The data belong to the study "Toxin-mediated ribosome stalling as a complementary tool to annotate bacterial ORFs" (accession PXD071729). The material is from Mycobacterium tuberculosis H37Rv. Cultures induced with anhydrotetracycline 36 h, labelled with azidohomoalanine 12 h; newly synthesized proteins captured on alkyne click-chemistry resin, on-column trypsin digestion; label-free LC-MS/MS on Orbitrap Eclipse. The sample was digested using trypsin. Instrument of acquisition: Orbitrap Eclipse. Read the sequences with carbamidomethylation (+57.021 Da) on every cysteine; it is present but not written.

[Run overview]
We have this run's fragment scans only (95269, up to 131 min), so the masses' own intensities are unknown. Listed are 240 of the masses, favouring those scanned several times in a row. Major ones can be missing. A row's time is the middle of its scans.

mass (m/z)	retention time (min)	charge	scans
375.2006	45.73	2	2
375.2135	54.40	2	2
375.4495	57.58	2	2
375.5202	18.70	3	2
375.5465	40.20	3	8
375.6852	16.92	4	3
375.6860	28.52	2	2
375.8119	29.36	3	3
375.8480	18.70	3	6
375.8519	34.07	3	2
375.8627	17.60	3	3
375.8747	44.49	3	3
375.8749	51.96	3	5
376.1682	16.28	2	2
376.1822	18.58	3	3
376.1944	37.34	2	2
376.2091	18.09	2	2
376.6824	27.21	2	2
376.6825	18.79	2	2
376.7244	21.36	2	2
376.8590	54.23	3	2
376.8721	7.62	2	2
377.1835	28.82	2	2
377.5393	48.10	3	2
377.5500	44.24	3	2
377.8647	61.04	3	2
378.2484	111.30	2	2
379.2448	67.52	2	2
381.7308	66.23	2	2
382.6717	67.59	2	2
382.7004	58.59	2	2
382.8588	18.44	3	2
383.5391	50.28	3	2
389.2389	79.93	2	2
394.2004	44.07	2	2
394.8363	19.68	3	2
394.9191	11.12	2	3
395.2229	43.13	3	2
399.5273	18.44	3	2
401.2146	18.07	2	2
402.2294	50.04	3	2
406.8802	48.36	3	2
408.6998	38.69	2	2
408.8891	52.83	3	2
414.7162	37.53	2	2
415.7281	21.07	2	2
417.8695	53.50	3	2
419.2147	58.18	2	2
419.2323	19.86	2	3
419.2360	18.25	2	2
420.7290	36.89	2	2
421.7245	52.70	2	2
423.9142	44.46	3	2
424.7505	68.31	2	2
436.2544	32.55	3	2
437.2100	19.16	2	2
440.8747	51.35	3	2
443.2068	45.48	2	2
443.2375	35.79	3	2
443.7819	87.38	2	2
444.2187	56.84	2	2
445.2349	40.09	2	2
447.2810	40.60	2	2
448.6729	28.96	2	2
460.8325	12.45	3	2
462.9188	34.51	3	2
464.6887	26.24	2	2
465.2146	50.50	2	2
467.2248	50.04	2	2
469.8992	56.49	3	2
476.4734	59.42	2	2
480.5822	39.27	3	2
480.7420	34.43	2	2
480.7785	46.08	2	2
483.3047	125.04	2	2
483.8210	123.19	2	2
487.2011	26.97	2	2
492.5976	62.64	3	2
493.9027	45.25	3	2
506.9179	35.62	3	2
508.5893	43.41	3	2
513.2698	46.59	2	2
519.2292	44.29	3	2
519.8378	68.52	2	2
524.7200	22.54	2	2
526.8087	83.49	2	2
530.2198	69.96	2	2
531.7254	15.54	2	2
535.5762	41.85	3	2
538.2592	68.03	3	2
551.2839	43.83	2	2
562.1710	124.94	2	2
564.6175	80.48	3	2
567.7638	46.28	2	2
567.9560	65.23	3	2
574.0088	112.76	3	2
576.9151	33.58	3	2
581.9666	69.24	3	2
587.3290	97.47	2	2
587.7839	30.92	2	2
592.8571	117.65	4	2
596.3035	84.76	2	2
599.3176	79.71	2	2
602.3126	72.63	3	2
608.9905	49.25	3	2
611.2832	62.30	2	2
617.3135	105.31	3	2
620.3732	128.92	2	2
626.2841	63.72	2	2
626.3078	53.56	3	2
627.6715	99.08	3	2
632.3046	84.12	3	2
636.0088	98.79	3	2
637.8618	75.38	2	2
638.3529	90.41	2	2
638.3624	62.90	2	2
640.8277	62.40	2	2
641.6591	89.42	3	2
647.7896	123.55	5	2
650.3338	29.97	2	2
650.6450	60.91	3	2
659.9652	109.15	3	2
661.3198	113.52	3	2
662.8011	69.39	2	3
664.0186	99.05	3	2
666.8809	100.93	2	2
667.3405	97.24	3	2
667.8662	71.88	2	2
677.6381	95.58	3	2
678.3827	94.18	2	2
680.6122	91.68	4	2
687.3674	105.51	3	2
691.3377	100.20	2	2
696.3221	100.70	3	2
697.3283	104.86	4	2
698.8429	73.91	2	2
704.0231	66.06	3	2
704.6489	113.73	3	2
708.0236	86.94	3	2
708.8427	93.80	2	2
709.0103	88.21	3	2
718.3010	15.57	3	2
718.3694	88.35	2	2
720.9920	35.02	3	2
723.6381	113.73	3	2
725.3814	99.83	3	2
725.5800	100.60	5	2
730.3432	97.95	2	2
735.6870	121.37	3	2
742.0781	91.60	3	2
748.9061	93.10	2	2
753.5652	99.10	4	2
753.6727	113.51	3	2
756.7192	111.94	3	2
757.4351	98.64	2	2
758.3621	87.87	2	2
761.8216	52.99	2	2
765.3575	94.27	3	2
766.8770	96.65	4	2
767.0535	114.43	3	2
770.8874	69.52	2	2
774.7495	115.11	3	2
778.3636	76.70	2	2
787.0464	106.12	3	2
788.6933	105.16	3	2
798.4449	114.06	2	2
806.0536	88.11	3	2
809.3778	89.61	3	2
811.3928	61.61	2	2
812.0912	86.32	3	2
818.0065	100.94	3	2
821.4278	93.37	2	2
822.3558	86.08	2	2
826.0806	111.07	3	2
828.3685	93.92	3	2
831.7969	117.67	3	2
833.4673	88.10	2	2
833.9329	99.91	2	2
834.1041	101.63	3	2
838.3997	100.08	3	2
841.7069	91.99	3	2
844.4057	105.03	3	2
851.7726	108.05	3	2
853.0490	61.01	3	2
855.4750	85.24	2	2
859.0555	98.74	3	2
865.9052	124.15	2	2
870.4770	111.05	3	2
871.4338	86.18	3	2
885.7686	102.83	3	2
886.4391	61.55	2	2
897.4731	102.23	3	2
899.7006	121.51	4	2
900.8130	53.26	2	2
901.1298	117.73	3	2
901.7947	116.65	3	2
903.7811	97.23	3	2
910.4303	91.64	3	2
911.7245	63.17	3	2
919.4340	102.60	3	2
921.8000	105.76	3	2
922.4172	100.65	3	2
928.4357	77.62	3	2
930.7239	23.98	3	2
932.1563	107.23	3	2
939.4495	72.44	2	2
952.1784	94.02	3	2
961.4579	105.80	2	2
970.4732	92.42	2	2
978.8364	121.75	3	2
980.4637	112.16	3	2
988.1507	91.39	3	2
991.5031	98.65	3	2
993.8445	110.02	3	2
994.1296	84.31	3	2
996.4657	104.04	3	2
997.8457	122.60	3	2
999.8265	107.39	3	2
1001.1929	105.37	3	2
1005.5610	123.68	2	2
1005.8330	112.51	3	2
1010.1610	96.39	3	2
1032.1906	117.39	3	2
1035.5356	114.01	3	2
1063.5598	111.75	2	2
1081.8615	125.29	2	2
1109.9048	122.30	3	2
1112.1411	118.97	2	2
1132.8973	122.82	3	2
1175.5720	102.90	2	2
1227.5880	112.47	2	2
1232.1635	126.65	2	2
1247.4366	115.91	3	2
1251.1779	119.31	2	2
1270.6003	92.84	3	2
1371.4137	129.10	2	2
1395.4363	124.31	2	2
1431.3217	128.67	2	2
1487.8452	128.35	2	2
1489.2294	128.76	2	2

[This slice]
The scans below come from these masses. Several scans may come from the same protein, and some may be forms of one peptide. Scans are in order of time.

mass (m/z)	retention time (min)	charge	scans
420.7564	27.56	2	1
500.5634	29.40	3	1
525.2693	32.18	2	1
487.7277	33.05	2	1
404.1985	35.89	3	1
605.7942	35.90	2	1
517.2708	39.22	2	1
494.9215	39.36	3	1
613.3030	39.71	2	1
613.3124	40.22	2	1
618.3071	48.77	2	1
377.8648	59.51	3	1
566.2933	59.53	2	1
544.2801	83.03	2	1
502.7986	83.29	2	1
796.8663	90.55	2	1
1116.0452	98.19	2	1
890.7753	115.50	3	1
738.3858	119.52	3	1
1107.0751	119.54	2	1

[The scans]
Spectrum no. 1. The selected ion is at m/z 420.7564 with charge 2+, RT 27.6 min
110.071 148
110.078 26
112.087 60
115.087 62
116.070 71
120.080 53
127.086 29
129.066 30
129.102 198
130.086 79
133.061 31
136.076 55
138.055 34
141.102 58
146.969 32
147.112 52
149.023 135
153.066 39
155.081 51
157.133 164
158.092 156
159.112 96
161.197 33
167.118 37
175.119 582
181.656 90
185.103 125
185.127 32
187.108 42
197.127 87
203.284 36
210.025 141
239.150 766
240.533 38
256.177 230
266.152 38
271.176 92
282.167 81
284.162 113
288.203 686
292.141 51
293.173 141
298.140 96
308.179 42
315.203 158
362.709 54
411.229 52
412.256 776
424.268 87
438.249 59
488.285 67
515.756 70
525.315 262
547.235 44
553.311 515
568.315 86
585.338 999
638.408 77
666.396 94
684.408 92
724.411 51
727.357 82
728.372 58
Peptide: VRPAELR
Confidence: firm
Protein: Cysteine--tRNA ligase (cysS, P9WFW1)
Peak identities:
m/z 112.087: R-NH3 immonium
m/z 158.092: y(1)-NH3
m/z 175.119: y(1)
m/z 239.150: b(2)-NH3
m/z 256.177: b(2)
m/z 271.176: y(2)-NH3
m/z 288.203: y(2)
m/z 293.173: y(5)^2
m/z 298.140: int PAE
m/z 362.709: y(6)-NH3^2
m/z 411.229: int PAEL
m/z 424.268: b(4)
m/z 488.285: y(4)
m/z 525.315: a(5)
m/z 553.311: b(5)
m/z 568.315: y(5)-NH3
m/z 585.338: y(5)
m/z 666.396: b(6)
m/z 724.411: y(6)-NH3

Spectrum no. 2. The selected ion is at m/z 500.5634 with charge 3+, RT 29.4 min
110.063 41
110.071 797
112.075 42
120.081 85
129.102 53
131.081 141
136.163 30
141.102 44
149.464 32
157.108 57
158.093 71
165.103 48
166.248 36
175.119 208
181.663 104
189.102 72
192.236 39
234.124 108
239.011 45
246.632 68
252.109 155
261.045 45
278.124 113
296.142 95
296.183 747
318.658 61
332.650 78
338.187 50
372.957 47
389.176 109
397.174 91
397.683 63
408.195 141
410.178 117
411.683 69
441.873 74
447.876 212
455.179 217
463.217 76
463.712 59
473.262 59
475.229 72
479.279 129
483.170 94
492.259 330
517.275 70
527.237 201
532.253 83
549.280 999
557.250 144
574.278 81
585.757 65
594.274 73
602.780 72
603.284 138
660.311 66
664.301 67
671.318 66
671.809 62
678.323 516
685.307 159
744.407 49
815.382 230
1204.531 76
Peptide: SAHNFQHEGPGYR
Confidence: firm
Protein: Uncharacterised methyltransferase Rv1498c (Rv1498c, P9WLW9) (or a close relative)
Peak identities:
m/z 110.071: H immonium
m/z 120.081: F immonium
m/z 131.081: a(2)
m/z 157.108: y(1)-H2O
m/z 158.093: y(1)-NH3
m/z 175.119: y(1)
m/z 246.632: y(4)^2
m/z 252.109: int HN
m/z 278.124: b(3)-H2O
m/z 338.187: y(2)
m/z 408.195: y(7)^2
m/z 410.178: b(4)
m/z 411.683: b(7)^2
m/z 447.876: y(11)^3
m/z 463.217: y(8)-H2O^2
m/z 463.712: y(8)-NH3^2
m/z 475.229: y(4)-NH3
m/z 492.259: y(4)
m/z 527.237: int HNFQ
m/z 532.253: y(5)-NH3
m/z 549.280: y(5)
m/z 557.250: b(5)
m/z 594.274: y(10)-NH3^2
m/z 602.780: y(10)^2
m/z 660.311: y(6)-H2O
m/z 671.318: y(11)^2
m/z 678.323: y(6)
m/z 685.307: b(6)
m/z 815.382: y(7)

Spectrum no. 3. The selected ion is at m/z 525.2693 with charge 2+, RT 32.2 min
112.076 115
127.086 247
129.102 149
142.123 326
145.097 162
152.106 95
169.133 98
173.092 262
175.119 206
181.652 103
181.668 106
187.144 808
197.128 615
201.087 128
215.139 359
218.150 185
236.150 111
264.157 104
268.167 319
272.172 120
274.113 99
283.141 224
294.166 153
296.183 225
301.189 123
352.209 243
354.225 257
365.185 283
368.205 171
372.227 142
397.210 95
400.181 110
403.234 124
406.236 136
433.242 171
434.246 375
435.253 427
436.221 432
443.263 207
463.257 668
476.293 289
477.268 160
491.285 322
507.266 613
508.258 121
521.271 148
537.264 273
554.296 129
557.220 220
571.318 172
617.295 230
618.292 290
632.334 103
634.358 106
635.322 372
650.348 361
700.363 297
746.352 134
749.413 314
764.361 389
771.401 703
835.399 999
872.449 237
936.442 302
Peptide: LTAEQAAM[+15.9949]AK
Confidence: firm
Protein: Probable acyl-CoA dehydrogenase FadE20 (fadE20, O33229)
Peak identities:
m/z 129.102: y(1)-H2O
m/z 187.144: a(2)
m/z 197.128: b(2)-H2O
m/z 215.139: b(2)
m/z 218.150: y(2)
m/z 268.167: b(3)-H2O
m/z 301.189: y(3)-CH4SO
m/z 365.185: y(3)
m/z 372.227: y(4)-CH4SO
m/z 397.210: b(4)-H2O
m/z 400.181: int AEQA
m/z 436.221: y(4)
m/z 443.263: y(5)-CH4SO
m/z 507.266: y(5)
m/z 571.318: y(6)-CH4SO
m/z 618.292: y(6)-NH3
m/z 635.322: y(6)
m/z 700.363: y(7)-CH4SO
m/z 746.352: y(7)-H2O
m/z 764.361: y(7)
m/z 771.401: y(8)-CH4SO
m/z 835.399: y(8)
m/z 872.449: y(9)-CH4SO
m/z 936.442: y(9)

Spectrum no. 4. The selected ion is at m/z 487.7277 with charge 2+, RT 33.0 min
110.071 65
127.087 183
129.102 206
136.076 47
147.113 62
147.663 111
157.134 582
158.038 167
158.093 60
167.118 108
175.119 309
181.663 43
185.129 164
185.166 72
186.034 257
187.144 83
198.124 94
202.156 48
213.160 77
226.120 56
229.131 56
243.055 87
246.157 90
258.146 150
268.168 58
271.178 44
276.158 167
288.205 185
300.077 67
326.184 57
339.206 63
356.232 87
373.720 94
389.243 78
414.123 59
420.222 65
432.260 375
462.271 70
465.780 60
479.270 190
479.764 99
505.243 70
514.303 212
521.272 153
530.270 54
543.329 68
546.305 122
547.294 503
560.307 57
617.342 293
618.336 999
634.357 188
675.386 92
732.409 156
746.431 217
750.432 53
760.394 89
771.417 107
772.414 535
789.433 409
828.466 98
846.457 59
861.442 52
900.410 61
Peptide: [-17.0265]-QDCRSGLR
Confidence: speculative
Protein: Uncharacterized protein Rv1414 (Rv1414, P9WLY3), if the peptide is right
Peak identities:
m/z 158.093: y(1)-NH3
m/z 175.119: y(1)
m/z 271.178: y(2)-NH3
m/z 288.205: y(2)
m/z 432.260: y(4)

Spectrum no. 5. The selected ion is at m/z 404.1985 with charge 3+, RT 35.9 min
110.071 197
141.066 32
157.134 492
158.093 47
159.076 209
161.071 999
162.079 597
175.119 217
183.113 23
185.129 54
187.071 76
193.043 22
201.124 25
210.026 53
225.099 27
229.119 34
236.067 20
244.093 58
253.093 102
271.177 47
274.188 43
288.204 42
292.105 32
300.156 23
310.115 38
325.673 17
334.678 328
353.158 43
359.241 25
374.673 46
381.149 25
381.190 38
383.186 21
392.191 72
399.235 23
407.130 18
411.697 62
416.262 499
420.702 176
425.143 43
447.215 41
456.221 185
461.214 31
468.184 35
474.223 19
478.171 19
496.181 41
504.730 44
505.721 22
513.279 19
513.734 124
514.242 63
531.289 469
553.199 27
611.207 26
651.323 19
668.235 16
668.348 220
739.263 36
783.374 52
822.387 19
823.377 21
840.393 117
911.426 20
Peptide: ALDAGDHDGALR
Confidence: firm
Protein: Cysteine--tRNA ligase (cysS, P9WFW1)
Peak identities:
m/z 110.071: H immonium
m/z 157.134: a(2)
m/z 158.093: y(1)-NH3
m/z 159.076: int DA-CO
m/z 175.119: y(1)
m/z 185.129: b(2)
m/z 187.071: int DA
m/z 201.124: int LD-CO
m/z 225.099: int DH-CO
m/z 229.119: int LD
m/z 244.093: int DAG
m/z 253.093: int DH
m/z 271.177: y(2)-NH3
m/z 288.204: y(2)
m/z 300.156: b(3)
m/z 310.115: int GDH
m/z 325.673: y(6)-H2O^2
m/z 334.678: y(6)^2
m/z 359.241: y(3)
m/z 381.149: int AGDH
m/z 383.186: y(7)-H2O^2
m/z 392.191: y(7)^2
m/z 399.235: y(4)-NH3
m/z 411.697: y(8)-H2O^2
m/z 416.262: y(4)
m/z 420.702: y(8)^2
m/z 425.143: int GDHD
m/z 447.215: y(9)-H2O^2
m/z 456.221: y(9)^2
m/z 504.730: y(10)-H2O^2
m/z 513.279: y(5)-H2O
m/z 513.734: y(10)^2
m/z 531.289: y(5)
m/z 651.323: y(6)-NH3
m/z 668.348: y(6)
m/z 783.374: y(7)
m/z 822.387: y(8)-H2O
m/z 823.377: y(8)-NH3
m/z 840.393: y(8)
m/z 911.426: y(9)

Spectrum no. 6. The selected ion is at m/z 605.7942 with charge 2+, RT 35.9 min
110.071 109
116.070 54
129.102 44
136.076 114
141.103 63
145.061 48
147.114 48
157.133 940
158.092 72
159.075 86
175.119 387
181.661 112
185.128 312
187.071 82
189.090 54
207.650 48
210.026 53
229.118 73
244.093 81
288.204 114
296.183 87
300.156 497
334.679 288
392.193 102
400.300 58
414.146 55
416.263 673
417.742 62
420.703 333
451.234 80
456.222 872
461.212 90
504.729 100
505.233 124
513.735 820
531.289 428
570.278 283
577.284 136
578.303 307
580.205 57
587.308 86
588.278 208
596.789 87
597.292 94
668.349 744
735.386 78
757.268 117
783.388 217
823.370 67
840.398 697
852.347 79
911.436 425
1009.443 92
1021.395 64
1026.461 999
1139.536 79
Same neutral mass as scan 5, at another charge and at about the same time. Recurring here: scan 5's y(6), y(6)^2, y(7)^2, y(8), y(8)^2, y(9), y(9)^2 and y(10)^2.
Peptide: ALDAGDHDGALR
Confidence: firm
Protein: Cysteine--tRNA ligase (cysS, P9WFW1)
Peak identities:
m/z 110.071: H immonium
m/z 157.133: a(2)
m/z 158.092: y(1)-NH3
m/z 159.075: int DA-CO
m/z 175.119: y(1)
m/z 185.128: b(2)
m/z 187.071: int DA
m/z 229.118: int LD
m/z 244.093: int DAG
m/z 288.204: y(2)
m/z 300.156: b(3)
m/z 334.679: y(6)^2
m/z 392.193: y(7)^2
m/z 416.263: y(4)
m/z 420.703: y(8)^2
m/z 456.222: y(9)^2
m/z 504.729: y(10)-H2O^2
m/z 505.233: y(10)-H2O^2 isotope
m/z 513.735: y(10)^2
m/z 531.289: y(5)
m/z 570.278: y(11)^2
m/z 596.789: precursor-H2O^2
m/z 597.292: precursor-H2O^2 isotope
m/z 668.349: y(6)
m/z 823.370: y(8)-NH3
m/z 840.398: y(8)
m/z 852.347: b(9)
m/z 911.436: y(9)
m/z 1009.443: y(10)-NH3
m/z 1026.461: y(10)
m/z 1139.536: y(11)

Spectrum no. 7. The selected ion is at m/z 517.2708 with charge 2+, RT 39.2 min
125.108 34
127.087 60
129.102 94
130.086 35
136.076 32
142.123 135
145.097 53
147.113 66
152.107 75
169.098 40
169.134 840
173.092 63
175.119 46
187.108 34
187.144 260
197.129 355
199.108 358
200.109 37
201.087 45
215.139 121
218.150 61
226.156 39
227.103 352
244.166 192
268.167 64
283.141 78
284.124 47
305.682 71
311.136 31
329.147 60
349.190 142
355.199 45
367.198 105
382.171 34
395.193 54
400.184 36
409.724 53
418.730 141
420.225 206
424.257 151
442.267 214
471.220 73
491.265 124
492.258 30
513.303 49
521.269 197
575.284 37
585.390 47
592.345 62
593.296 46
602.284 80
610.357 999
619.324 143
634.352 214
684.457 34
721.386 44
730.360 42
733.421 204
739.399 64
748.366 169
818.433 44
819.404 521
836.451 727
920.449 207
Relative to scan 3, this peptide measures about 16.00 Da lighter. Shared peaks include scan 3's b(2) and y(2). Shifted by that mass: that scan's y(3) to 349.190, y(4) to 420.225, y(5) to 491.265, y(6) to 619.324, y(7) to 748.366.
Peptide: LTAEQAAMAK
Confidence: firm
Protein: Probable acyl-CoA dehydrogenase FadE20 (fadE20, O33229)
Peak identities:
m/z 129.102: y(1)-H2O
m/z 130.086: y(1)-NH3
m/z 147.113: y(1)
m/z 187.144: a(2)
m/z 197.129: b(2)-H2O
m/z 215.139: b(2)
m/z 218.150: y(2)
m/z 268.167: b(3)-H2O
m/z 311.136: int AEQ-H2O
m/z 329.147: int AEQ
m/z 349.190: y(3)
m/z 400.184: int AEQA
m/z 420.225: y(4)
m/z 491.265: y(5)
m/z 619.324: y(6)
m/z 730.360: y(7)-H2O
m/z 748.366: y(7)
m/z 819.404: y(8)
m/z 920.449: y(9)

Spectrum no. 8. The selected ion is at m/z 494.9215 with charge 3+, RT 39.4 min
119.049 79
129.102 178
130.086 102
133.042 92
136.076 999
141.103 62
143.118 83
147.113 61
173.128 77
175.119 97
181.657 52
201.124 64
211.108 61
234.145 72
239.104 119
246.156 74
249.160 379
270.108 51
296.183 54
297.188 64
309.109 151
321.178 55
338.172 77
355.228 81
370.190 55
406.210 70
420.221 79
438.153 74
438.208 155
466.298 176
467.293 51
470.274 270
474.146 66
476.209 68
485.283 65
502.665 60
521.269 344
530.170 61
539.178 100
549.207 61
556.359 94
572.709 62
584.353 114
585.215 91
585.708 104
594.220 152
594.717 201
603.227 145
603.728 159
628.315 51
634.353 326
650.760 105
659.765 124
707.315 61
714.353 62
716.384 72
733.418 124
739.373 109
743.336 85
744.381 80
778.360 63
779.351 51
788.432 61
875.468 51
Peptide: TRVGAVCPGDPTPR
Confidence: good
Protein: Cysteine--tRNA ligase (cysS, P9WFW1)
Peak identities:
m/z 133.042: C(cam) immonium
m/z 175.119: y(1)
m/z 370.190: y(7)^2
m/z 470.274: y(4)
m/z 485.283: b(5)
m/z 556.359: a(6)
m/z 584.353: b(6)
m/z 716.384: a(7)
m/z 739.373: y(7)
m/z 744.381: b(7)

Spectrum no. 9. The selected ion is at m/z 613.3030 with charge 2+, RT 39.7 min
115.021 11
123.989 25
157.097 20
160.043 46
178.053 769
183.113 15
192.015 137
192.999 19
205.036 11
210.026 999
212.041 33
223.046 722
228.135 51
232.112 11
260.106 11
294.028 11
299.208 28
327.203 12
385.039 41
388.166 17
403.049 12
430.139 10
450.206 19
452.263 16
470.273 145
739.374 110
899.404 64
Relative to scan 8, the neutral mass is about 257.15 Da lighter. Shared peaks include scan 8's y(4) and y(7). Shifted by that mass: that scan's b(5) to 228.135 (b(3) here), b(6) to 327.203 (b(4) here).
Peptide: VGAVCPGDPTPR
Confidence: good
Protein: Cysteine--tRNA ligase (cysS, P9WFW1)
Peak identities:
m/z 157.097: b(2)
m/z 228.135: b(3)
m/z 299.208: a(4)
m/z 327.203: b(4)
m/z 450.206: y(8)^2
m/z 452.263: y(4)-H2O
m/z 470.273: y(4)
m/z 739.374: y(7)
m/z 899.404: y(8)

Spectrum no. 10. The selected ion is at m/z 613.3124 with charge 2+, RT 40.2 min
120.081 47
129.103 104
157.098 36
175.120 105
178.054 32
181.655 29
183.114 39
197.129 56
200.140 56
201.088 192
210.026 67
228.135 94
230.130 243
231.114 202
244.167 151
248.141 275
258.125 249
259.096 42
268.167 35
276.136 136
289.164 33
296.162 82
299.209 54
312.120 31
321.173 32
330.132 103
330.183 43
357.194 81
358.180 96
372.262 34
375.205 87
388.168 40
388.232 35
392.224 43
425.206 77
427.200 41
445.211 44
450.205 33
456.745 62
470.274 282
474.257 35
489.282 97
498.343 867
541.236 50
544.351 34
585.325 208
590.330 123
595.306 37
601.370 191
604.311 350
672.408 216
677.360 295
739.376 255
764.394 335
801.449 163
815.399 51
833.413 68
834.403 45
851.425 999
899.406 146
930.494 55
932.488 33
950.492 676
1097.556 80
Peptide: QFVGGAYKEVGA
Confidence: tentative
Protein: Uncharacterised methyltransferase Rv1498c (Rv1498c, P9WLW9) (or a close relative), if the peptide is right
Peak identities:
m/z 120.081: F immonium
m/z 228.135: y(3)-H2O
m/z 248.141: a(2)
m/z 258.125: b(2)-H2O
m/z 276.136: b(2)
m/z 357.194: b(3)-H2O
m/z 358.180: b(3)-NH3
m/z 375.205: b(3)
m/z 604.311: precursor-H2O^2
m/z 833.413: y(9)-H2O
m/z 834.403: b(8)-NH3
m/z 851.425: b(8)
m/z 932.488: y(10)-H2O
m/z 950.492: y(10)
m/z 1097.556: y(11)

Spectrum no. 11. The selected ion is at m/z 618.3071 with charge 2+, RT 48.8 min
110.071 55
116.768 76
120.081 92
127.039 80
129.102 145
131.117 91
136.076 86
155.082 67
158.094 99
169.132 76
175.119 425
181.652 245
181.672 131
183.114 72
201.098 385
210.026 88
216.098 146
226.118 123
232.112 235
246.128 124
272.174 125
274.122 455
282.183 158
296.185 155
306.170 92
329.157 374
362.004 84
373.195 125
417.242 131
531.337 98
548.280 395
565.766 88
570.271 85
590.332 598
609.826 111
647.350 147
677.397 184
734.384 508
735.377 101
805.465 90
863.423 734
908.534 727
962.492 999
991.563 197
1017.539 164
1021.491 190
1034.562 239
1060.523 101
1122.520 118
Peptide: ICVESVTSGQR
Confidence: firm
Protein: ESX-2 secretion-associated protein EspG2 (espG2, P9WJC9)
Peak identities:
m/z 158.094: y(1)-NH3
m/z 175.119: y(1)
m/z 246.128: a(2)
m/z 274.122: b(2)
m/z 373.195: b(3)
m/z 548.280: y(5)
m/z 647.350: y(6)
m/z 734.384: y(7)
m/z 863.423: y(8)
m/z 962.492: y(9)
m/z 1122.520: y(10)

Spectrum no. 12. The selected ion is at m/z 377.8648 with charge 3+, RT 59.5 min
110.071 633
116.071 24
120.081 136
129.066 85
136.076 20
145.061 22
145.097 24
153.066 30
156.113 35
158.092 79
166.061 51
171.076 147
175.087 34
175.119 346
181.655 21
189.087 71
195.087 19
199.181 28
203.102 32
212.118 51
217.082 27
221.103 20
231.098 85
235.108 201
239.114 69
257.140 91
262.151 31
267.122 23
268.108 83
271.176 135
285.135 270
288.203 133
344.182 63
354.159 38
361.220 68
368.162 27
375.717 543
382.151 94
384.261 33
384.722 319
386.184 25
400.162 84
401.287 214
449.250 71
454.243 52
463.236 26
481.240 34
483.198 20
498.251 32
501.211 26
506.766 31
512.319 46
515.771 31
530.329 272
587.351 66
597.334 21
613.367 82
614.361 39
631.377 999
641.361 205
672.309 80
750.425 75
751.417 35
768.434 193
Peptide: TDFHTEILR
Confidence: firm
Protein: Possible enoyl-CoA hydratase EchA21 (Enoyl hydrase) (Unsaturated acyl-CoA hydratase) (Crotonase) (echA21, P75019)
Peak identities:
m/z 110.071: H immonium
m/z 120.081: F immonium
m/z 158.092: y(1)-NH3
m/z 175.119: y(1)
m/z 189.087: a(2)
m/z 203.102: int TE-CO
m/z 217.082: b(2)
m/z 221.103: int HT-H2O
m/z 231.098: int TE
m/z 239.114: int HT
m/z 257.140: int FH-CO
m/z 271.176: y(2)-NH3
m/z 285.135: int FH
m/z 288.203: y(2)
m/z 344.182: y(8)^3
m/z 375.717: y(6)-H2O^2
m/z 384.261: y(3)-NH3
m/z 384.722: y(6)^2
m/z 386.184: int FHT
m/z 400.162: int DFH
m/z 401.287: y(3)
m/z 449.250: y(7)-H2O^2
m/z 481.240: int HTEI
m/z 483.198: b(4)-H2O
m/z 501.211: b(4)
m/z 506.766: y(8)-H2O^2
m/z 512.319: y(4)-H2O
m/z 515.771: y(8)^2
m/z 530.329: y(4)
m/z 613.367: y(5)-H2O
m/z 631.377: y(5)
m/z 750.425: y(6)-H2O
m/z 751.417: y(6)-NH3
m/z 768.434: y(6)

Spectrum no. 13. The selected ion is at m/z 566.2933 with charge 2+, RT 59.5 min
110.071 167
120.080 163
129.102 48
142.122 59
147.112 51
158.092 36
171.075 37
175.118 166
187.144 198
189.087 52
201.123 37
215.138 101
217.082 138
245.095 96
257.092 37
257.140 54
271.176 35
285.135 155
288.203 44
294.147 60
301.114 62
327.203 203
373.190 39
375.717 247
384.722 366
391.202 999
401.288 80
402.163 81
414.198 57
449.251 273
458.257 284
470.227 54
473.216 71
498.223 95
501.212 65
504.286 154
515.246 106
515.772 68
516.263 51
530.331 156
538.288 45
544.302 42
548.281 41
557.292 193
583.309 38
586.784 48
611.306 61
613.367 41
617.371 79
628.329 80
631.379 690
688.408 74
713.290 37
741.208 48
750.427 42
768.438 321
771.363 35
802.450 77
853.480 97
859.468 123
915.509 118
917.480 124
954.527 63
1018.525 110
Same neutral mass as scan 12, at another charge and at about the same time. The peaks in common include that scan's y(1), y(2), y(3), y(4), y(5), y(6), y(6)^2 and y(8)^2.
Peptide: TDFHTEILR
Confidence: firm
Protein: Possible enoyl-CoA hydratase EchA21 (Enoyl hydrase) (Unsaturated acyl-CoA hydratase) (Crotonase) (echA21, P75019)
Peak identities:
m/z 110.071: H immonium
m/z 120.080: F immonium
m/z 158.092: y(1)-NH3
m/z 175.118: y(1)
m/z 189.087: a(2)
m/z 217.082: b(2)
m/z 257.140: int FH-CO
m/z 271.176: y(2)-NH3
m/z 285.135: int FH
m/z 288.203: y(2)
m/z 375.717: y(6)-H2O^2
m/z 384.722: y(6)^2
m/z 401.288: y(3)
m/z 449.251: y(7)-H2O^2
m/z 458.257: y(7)^2
m/z 470.227: b(8)-H2O^2
m/z 473.216: a(4)
m/z 501.212: b(4)
m/z 515.772: y(8)^2
m/z 530.331: y(4)
m/z 557.292: precursor-H2O^2
m/z 613.367: y(5)-H2O
m/z 631.379: y(5)
m/z 713.290: b(6)-H2O
m/z 750.427: y(6)-H2O
m/z 768.438: y(6)
m/z 915.509: y(7)
Another precursor seems to contribute: ITDNALIPM[+15.9949]K/2 at m/z 566.31, with y(1) 147.112, b(2) 215.138, y(2) 294.147, y(3) 391.202, y(4) 504.286, b(5) 515.246, y(5) 617.371, b(6) 628.329, y(6) 688.408, y(7) 802.450, y(8) 917.480, y(9) 1018.525

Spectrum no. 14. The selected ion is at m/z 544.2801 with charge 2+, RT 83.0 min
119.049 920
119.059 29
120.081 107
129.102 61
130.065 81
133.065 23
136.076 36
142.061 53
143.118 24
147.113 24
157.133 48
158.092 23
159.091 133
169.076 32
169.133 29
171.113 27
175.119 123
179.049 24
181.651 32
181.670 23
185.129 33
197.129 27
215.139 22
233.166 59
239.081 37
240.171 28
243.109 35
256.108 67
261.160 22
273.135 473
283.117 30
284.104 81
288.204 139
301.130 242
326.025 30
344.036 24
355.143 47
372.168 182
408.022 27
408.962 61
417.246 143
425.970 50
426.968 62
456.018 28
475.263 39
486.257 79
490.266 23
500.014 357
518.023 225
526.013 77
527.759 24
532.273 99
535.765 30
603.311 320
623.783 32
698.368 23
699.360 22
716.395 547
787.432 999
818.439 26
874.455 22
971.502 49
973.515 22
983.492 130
Peptide: NWALADEIR
Confidence: firm
Protein: Cysteine--tRNA ligase (cysS, P9WFW1)
Peak identities:
m/z 157.133: int AL-CO
m/z 158.092: y(1)-NH3
m/z 159.091: W immonium
m/z 175.119: y(1)
m/z 185.129: int AL
m/z 273.135: a(2)
m/z 283.117: b(2)-H2O
m/z 284.104: b(2)-NH3
m/z 288.204: y(2)
m/z 301.130: b(2)
m/z 355.143: b(3)-NH3
m/z 372.168: b(3)
m/z 417.246: y(3)
m/z 532.273: y(4)
m/z 535.765: precursor-NH3^2
m/z 603.311: y(5)
m/z 716.395: y(6)
m/z 787.432: y(7)
m/z 973.515: y(8)

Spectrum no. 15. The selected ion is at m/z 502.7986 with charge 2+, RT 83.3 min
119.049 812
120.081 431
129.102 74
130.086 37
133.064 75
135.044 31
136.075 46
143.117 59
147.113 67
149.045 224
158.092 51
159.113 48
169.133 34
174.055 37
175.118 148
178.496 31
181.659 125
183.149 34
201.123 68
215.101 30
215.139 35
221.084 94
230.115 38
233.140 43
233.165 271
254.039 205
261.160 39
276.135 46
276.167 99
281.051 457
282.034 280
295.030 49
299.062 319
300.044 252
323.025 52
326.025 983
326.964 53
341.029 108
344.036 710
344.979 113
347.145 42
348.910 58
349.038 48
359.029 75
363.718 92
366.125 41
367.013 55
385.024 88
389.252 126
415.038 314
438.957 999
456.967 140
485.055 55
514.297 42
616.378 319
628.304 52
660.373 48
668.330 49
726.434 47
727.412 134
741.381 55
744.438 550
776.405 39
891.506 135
Peptide: LFQNILTR
Confidence: firm
Protein: Uncharacterised methyltransferase Rv1498c (Rv1498c, P9WLW9) (or a close relative)
Peak identities:
m/z 120.081: F immonium
m/z 158.092: y(1)-NH3
m/z 175.118: y(1)
m/z 233.165: a(2)
m/z 261.160: b(2)
m/z 276.167: y(2)
m/z 363.718: y(6)-H2O^2
m/z 389.252: y(3)
m/z 616.378: y(5)
m/z 727.412: y(6)-NH3
m/z 744.438: y(6)
m/z 891.506: y(7)

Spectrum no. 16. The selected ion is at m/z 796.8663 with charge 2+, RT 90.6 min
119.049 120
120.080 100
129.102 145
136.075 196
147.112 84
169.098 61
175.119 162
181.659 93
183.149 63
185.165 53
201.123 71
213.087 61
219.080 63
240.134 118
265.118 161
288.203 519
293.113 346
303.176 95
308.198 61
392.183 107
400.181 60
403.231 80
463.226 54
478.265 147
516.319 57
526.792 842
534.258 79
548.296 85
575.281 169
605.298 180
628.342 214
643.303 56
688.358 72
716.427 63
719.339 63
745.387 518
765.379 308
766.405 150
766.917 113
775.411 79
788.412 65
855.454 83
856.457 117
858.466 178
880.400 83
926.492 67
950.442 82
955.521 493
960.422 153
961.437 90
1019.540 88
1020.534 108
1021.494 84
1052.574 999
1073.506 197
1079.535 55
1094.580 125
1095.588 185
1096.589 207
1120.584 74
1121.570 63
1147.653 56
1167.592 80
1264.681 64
Peptide: AM[+15.9949]MGILGCDPLDQR
Confidence: fair
Could also be: AMM[+15.9949]GILGCDPLDQR (speculative)
Protein: Cysteine--tRNA ligase (cysS, P9WFW1)
Peak identities, assuming the first:
m/z 175.119: y(1)
m/z 219.080: b(2)
m/z 303.176: y(2)
m/z 628.342: y(5)
m/z 960.422: y(8)
m/z 1073.506: y(9)
Another precursor seems to contribute: YEVAAAGGVDTTSDPPIGLGDDLR/3 at m/z 797.05, with y(2) 288.203, b(2) 293.113, b(3) 392.183, y(3) 403.231, b(5) 534.258, y(5) 575.281, b(6) 605.298, y(6) 688.358, b(8) 719.339, y(7) 745.387, y(8) 858.466, y(9) 955.521, y(10) 1052.574

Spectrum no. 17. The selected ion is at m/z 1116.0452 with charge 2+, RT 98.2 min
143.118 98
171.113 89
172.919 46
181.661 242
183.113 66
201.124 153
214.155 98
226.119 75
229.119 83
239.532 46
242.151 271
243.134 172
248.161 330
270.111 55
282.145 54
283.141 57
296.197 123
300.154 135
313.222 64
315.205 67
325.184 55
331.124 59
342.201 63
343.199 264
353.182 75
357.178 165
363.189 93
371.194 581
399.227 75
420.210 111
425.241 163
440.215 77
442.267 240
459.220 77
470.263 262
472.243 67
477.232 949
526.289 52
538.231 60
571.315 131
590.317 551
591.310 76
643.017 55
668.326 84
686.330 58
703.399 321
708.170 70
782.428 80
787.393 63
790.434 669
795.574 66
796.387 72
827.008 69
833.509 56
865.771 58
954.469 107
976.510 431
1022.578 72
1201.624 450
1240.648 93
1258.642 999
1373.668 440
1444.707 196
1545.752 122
Peptide: AGIEVTDTADGPQWSLLGGDTK
Confidence: firm
Protein: Cysteine--tRNA ligase (cysS, P9WFW1)
Peak identities:
m/z 143.118: int GI-CO
m/z 171.113: int GI
m/z 183.113: int VT-H2O
m/z 201.124: int VT
m/z 214.155: a(3)
m/z 226.119: int PQ
m/z 229.119: int EV
m/z 242.151: b(3)
m/z 243.134: int IE
m/z 248.161: y(2)
m/z 270.111: int DGP
m/z 282.145: int GIE-H2O
m/z 283.141: int GPQ
m/z 300.154: int GIE
m/z 331.124: int GGDT
m/z 342.201: int IEV
m/z 343.199: a(4)
m/z 353.182: b(4)-H2O
m/z 363.189: y(3)
m/z 371.194: b(4)
m/z 399.227: int GIEV
m/z 420.210: y(4)
m/z 442.267: a(5)
m/z 459.220: y(5)-H2O
m/z 470.263: b(5)
m/z 477.232: y(5)
m/z 571.315: b(6)
m/z 590.317: y(6)
m/z 668.326: b(7)-H2O
m/z 686.330: b(7)
m/z 703.399: y(7)
m/z 787.393: b(8)
m/z 790.434: y(8)
m/z 976.510: y(9)
m/z 1201.624: y(11)
m/z 1240.648: y(12)-H2O
m/z 1258.642: y(12)
m/z 1373.668: y(13)
m/z 1444.707: y(14)
m/z 1545.752: y(15)

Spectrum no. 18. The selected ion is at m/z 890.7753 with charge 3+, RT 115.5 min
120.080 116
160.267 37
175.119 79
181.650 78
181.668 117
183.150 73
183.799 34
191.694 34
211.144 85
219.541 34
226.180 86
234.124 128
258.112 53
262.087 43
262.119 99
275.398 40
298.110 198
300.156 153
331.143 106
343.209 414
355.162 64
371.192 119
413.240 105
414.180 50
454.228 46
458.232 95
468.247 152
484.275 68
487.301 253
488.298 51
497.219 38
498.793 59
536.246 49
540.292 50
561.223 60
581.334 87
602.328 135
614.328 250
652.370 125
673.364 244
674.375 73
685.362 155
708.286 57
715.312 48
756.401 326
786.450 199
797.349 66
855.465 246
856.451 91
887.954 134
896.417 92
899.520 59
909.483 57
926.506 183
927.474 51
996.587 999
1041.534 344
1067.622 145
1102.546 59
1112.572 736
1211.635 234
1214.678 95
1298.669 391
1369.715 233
Peptide: NFSYGLDVPAMGGM[+15.9949]FAPLIADGALAR
Confidence: tentative
Could also be: NFSYGLDVPAM[+15.9949]GGMFAPLIADGALAR (tentative)
Protein: Possible enoyl-CoA hydratase EchA21 (Enoyl hydrase) (Unsaturated acyl-CoA hydratase) (Crotonase) (echA21, P75019)
Peak identities, assuming the first:
m/z 120.080: F immonium
m/z 175.119: y(1)
m/z 234.124: a(2)
m/z 262.087: int GGM[+15.9949]
m/z 262.119: b(2)
m/z 300.156: int IAD
m/z 331.143: b(3)-H2O
m/z 413.240: int LIAD
m/z 414.180: int PAMGG
m/z 487.301: y(5)
m/z 498.793: y(10)^2
m/z 602.328: y(6)
m/z 673.364: y(7)
m/z 786.450: y(8)
m/z 797.349: b(7)
m/z 887.954: y(18)^2
m/z 896.417: b(8)
m/z 996.587: y(10)
m/z 1067.622: y(11)
m/z 1214.678: y(12)

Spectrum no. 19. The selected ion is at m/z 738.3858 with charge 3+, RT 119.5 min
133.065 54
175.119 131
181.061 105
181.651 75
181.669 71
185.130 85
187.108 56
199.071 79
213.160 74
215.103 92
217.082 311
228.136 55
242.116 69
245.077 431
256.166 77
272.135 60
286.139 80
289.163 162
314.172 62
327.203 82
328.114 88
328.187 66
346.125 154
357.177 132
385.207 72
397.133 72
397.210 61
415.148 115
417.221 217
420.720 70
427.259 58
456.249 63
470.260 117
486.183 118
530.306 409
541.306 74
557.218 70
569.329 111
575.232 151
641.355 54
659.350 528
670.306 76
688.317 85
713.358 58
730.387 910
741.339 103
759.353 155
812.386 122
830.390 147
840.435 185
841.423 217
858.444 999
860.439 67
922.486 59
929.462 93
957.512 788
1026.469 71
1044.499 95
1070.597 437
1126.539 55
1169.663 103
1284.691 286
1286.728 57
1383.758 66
Peptide: DETSAALAAVDVLVQAELQNR
Confidence: firm
Protein: Cysteine--tRNA ligase (cysS, P9WFW1)
Peak identities:
m/z 175.119: y(1)
m/z 185.130: int AL
m/z 187.108: int VD-CO
m/z 213.160: int VL
m/z 215.103: int VD
m/z 217.082: a(2)
m/z 228.136: int VQ
m/z 245.077: b(2)
m/z 256.166: int AAL
m/z 272.135: y(2)-NH3
m/z 286.139: int AVD
m/z 289.163: y(2)
m/z 314.172: int VDV
m/z 327.203: int AALA
m/z 328.114: b(3)-H2O
m/z 328.187: int DVL
m/z 346.125: b(3)
m/z 357.177: int AAVD
m/z 385.207: int AVDV
m/z 415.148: b(4)-H2O
m/z 417.221: y(3)
m/z 420.720: y(7)-H2O^2
m/z 427.259: int VDVL
m/z 470.260: y(8)-H2O^2
m/z 486.183: b(5)-H2O
m/z 530.306: y(4)
m/z 557.218: b(6)-H2O
m/z 575.232: b(6)
m/z 659.350: y(5)
m/z 670.306: b(7)-H2O
m/z 688.317: b(7)
m/z 713.358: y(6)-NH3
m/z 730.387: y(6)
m/z 741.339: b(8)-H2O
m/z 759.353: b(8)
m/z 812.386: b(9)-H2O
m/z 830.390: b(9)
m/z 840.435: y(7)-H2O
m/z 841.423: y(7)-NH3
m/z 858.444: y(7)
m/z 929.462: b(10)
m/z 957.512: y(8)
m/z 1026.469: b(11)-H2O
m/z 1070.597: y(9)
m/z 1169.663: y(10)
m/z 1284.691: y(11)
m/z 1383.758: y(12)

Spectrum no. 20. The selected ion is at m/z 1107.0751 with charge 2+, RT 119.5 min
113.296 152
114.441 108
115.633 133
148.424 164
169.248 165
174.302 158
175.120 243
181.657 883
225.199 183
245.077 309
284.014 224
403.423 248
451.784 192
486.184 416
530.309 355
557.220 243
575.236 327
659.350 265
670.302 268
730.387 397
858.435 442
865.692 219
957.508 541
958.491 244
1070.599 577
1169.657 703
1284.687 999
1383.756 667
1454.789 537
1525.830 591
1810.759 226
The same neutral mass as scan 19, in a different charge state and at about the same time. Shared peaks include that scan's y(5), y(6), y(7), y(8), y(9), y(10), y(11) and y(12).
Peptide: DETSAALAAVDVLVQAELQNR
Confidence: firm
Protein: Cysteine--tRNA ligase (cysS, P9WFW1)
Peak identities:
m/z 175.120: y(1)
m/z 245.077: b(2)
m/z 486.184: b(5)-H2O
m/z 530.309: y(4)
m/z 557.220: b(6)-H2O
m/z 575.236: b(6)
m/z 659.350: y(5)
m/z 670.302: b(7)-H2O
m/z 730.387: y(6)
m/z 858.435: y(7)
m/z 957.508: y(8)
m/z 1070.599: y(9)
m/z 1169.657: y(10)
m/z 1284.687: y(11)
m/z 1383.756: y(12)
m/z 1454.789: y(13)
m/z 1525.830: y(14)

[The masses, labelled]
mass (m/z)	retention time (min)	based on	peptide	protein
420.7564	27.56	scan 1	VRPAELR	cysS
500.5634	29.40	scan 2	SAHNFQHEGPGYR	Rv1498c (or a close relative)
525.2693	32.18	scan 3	LTAEQAAM[+15.9949]AK	fadE20
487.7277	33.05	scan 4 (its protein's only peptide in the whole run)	[-17.0265]-QDCRSGLR (only a guess)	Rv1414, if the peptide is right (rests on one peptide)
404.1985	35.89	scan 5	ALDAGDHDGALR	cysS
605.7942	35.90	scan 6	ALDAGDHDGALR	cysS
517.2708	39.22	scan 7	LTAEQAAMAK	fadE20
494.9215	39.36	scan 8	TRVGAVCPGDPTPR	cysS
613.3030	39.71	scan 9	VGAVCPGDPTPR	cysS
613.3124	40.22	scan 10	QFVGGAYKEVGA (uncertain)	Rv1498c (or a close relative), if the peptide is right
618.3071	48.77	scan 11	ICVESVTSGQR	espG2
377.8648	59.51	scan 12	TDFHTEILR	echA21
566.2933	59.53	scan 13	TDFHTEILR	echA21
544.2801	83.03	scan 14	NWALADEIR	cysS
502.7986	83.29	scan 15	LFQNILTR	Rv1498c (or a close relative)
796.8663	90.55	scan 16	AM[+15.9949]MGILGCDPLDQR (site uncertain)	cysS
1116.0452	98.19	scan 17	AGIEVTDTADGPQWSLLGGDTK	cysS
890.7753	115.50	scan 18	NFSYGLDVPAMGGM[+15.9949]FAPLIADGALAR (site uncertain)	echA21
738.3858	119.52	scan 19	DETSAALAAVDVLVQAELQNR	cysS
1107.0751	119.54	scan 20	DETSAALAAVDVLVQAELQNR	cysS

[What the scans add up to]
- Scans 1, 5, 6, 8, 9, 14, 16, 17, 19 and 20: 8 peptides of Cysteine--tRNA ligase (cysS, P9WFW1). These scans cover residues 285-291, 329-342, 370-381, 388-401, 406-426, 434-442 and 448-469 of its 469 residues.
- Scans 2 and 15: 2 peptides of Uncharacterised methyltransferase Rv1498c (Rv1498c, P9WLW9). These scans cover residues 8-15 and 199-211 of its 269 residues. Each could also come from a close relative. Scan 10 may belong here too.
- Scans 12, 13 and 18: 2 peptides of Possible enoyl-CoA hydratase EchA21 (Enoyl hydrase) (Unsaturated acyl-CoA hydratase) (Crotonase) (echA21, P75019). These scans cover residues 62-87 and 90-98 of its 274 residues.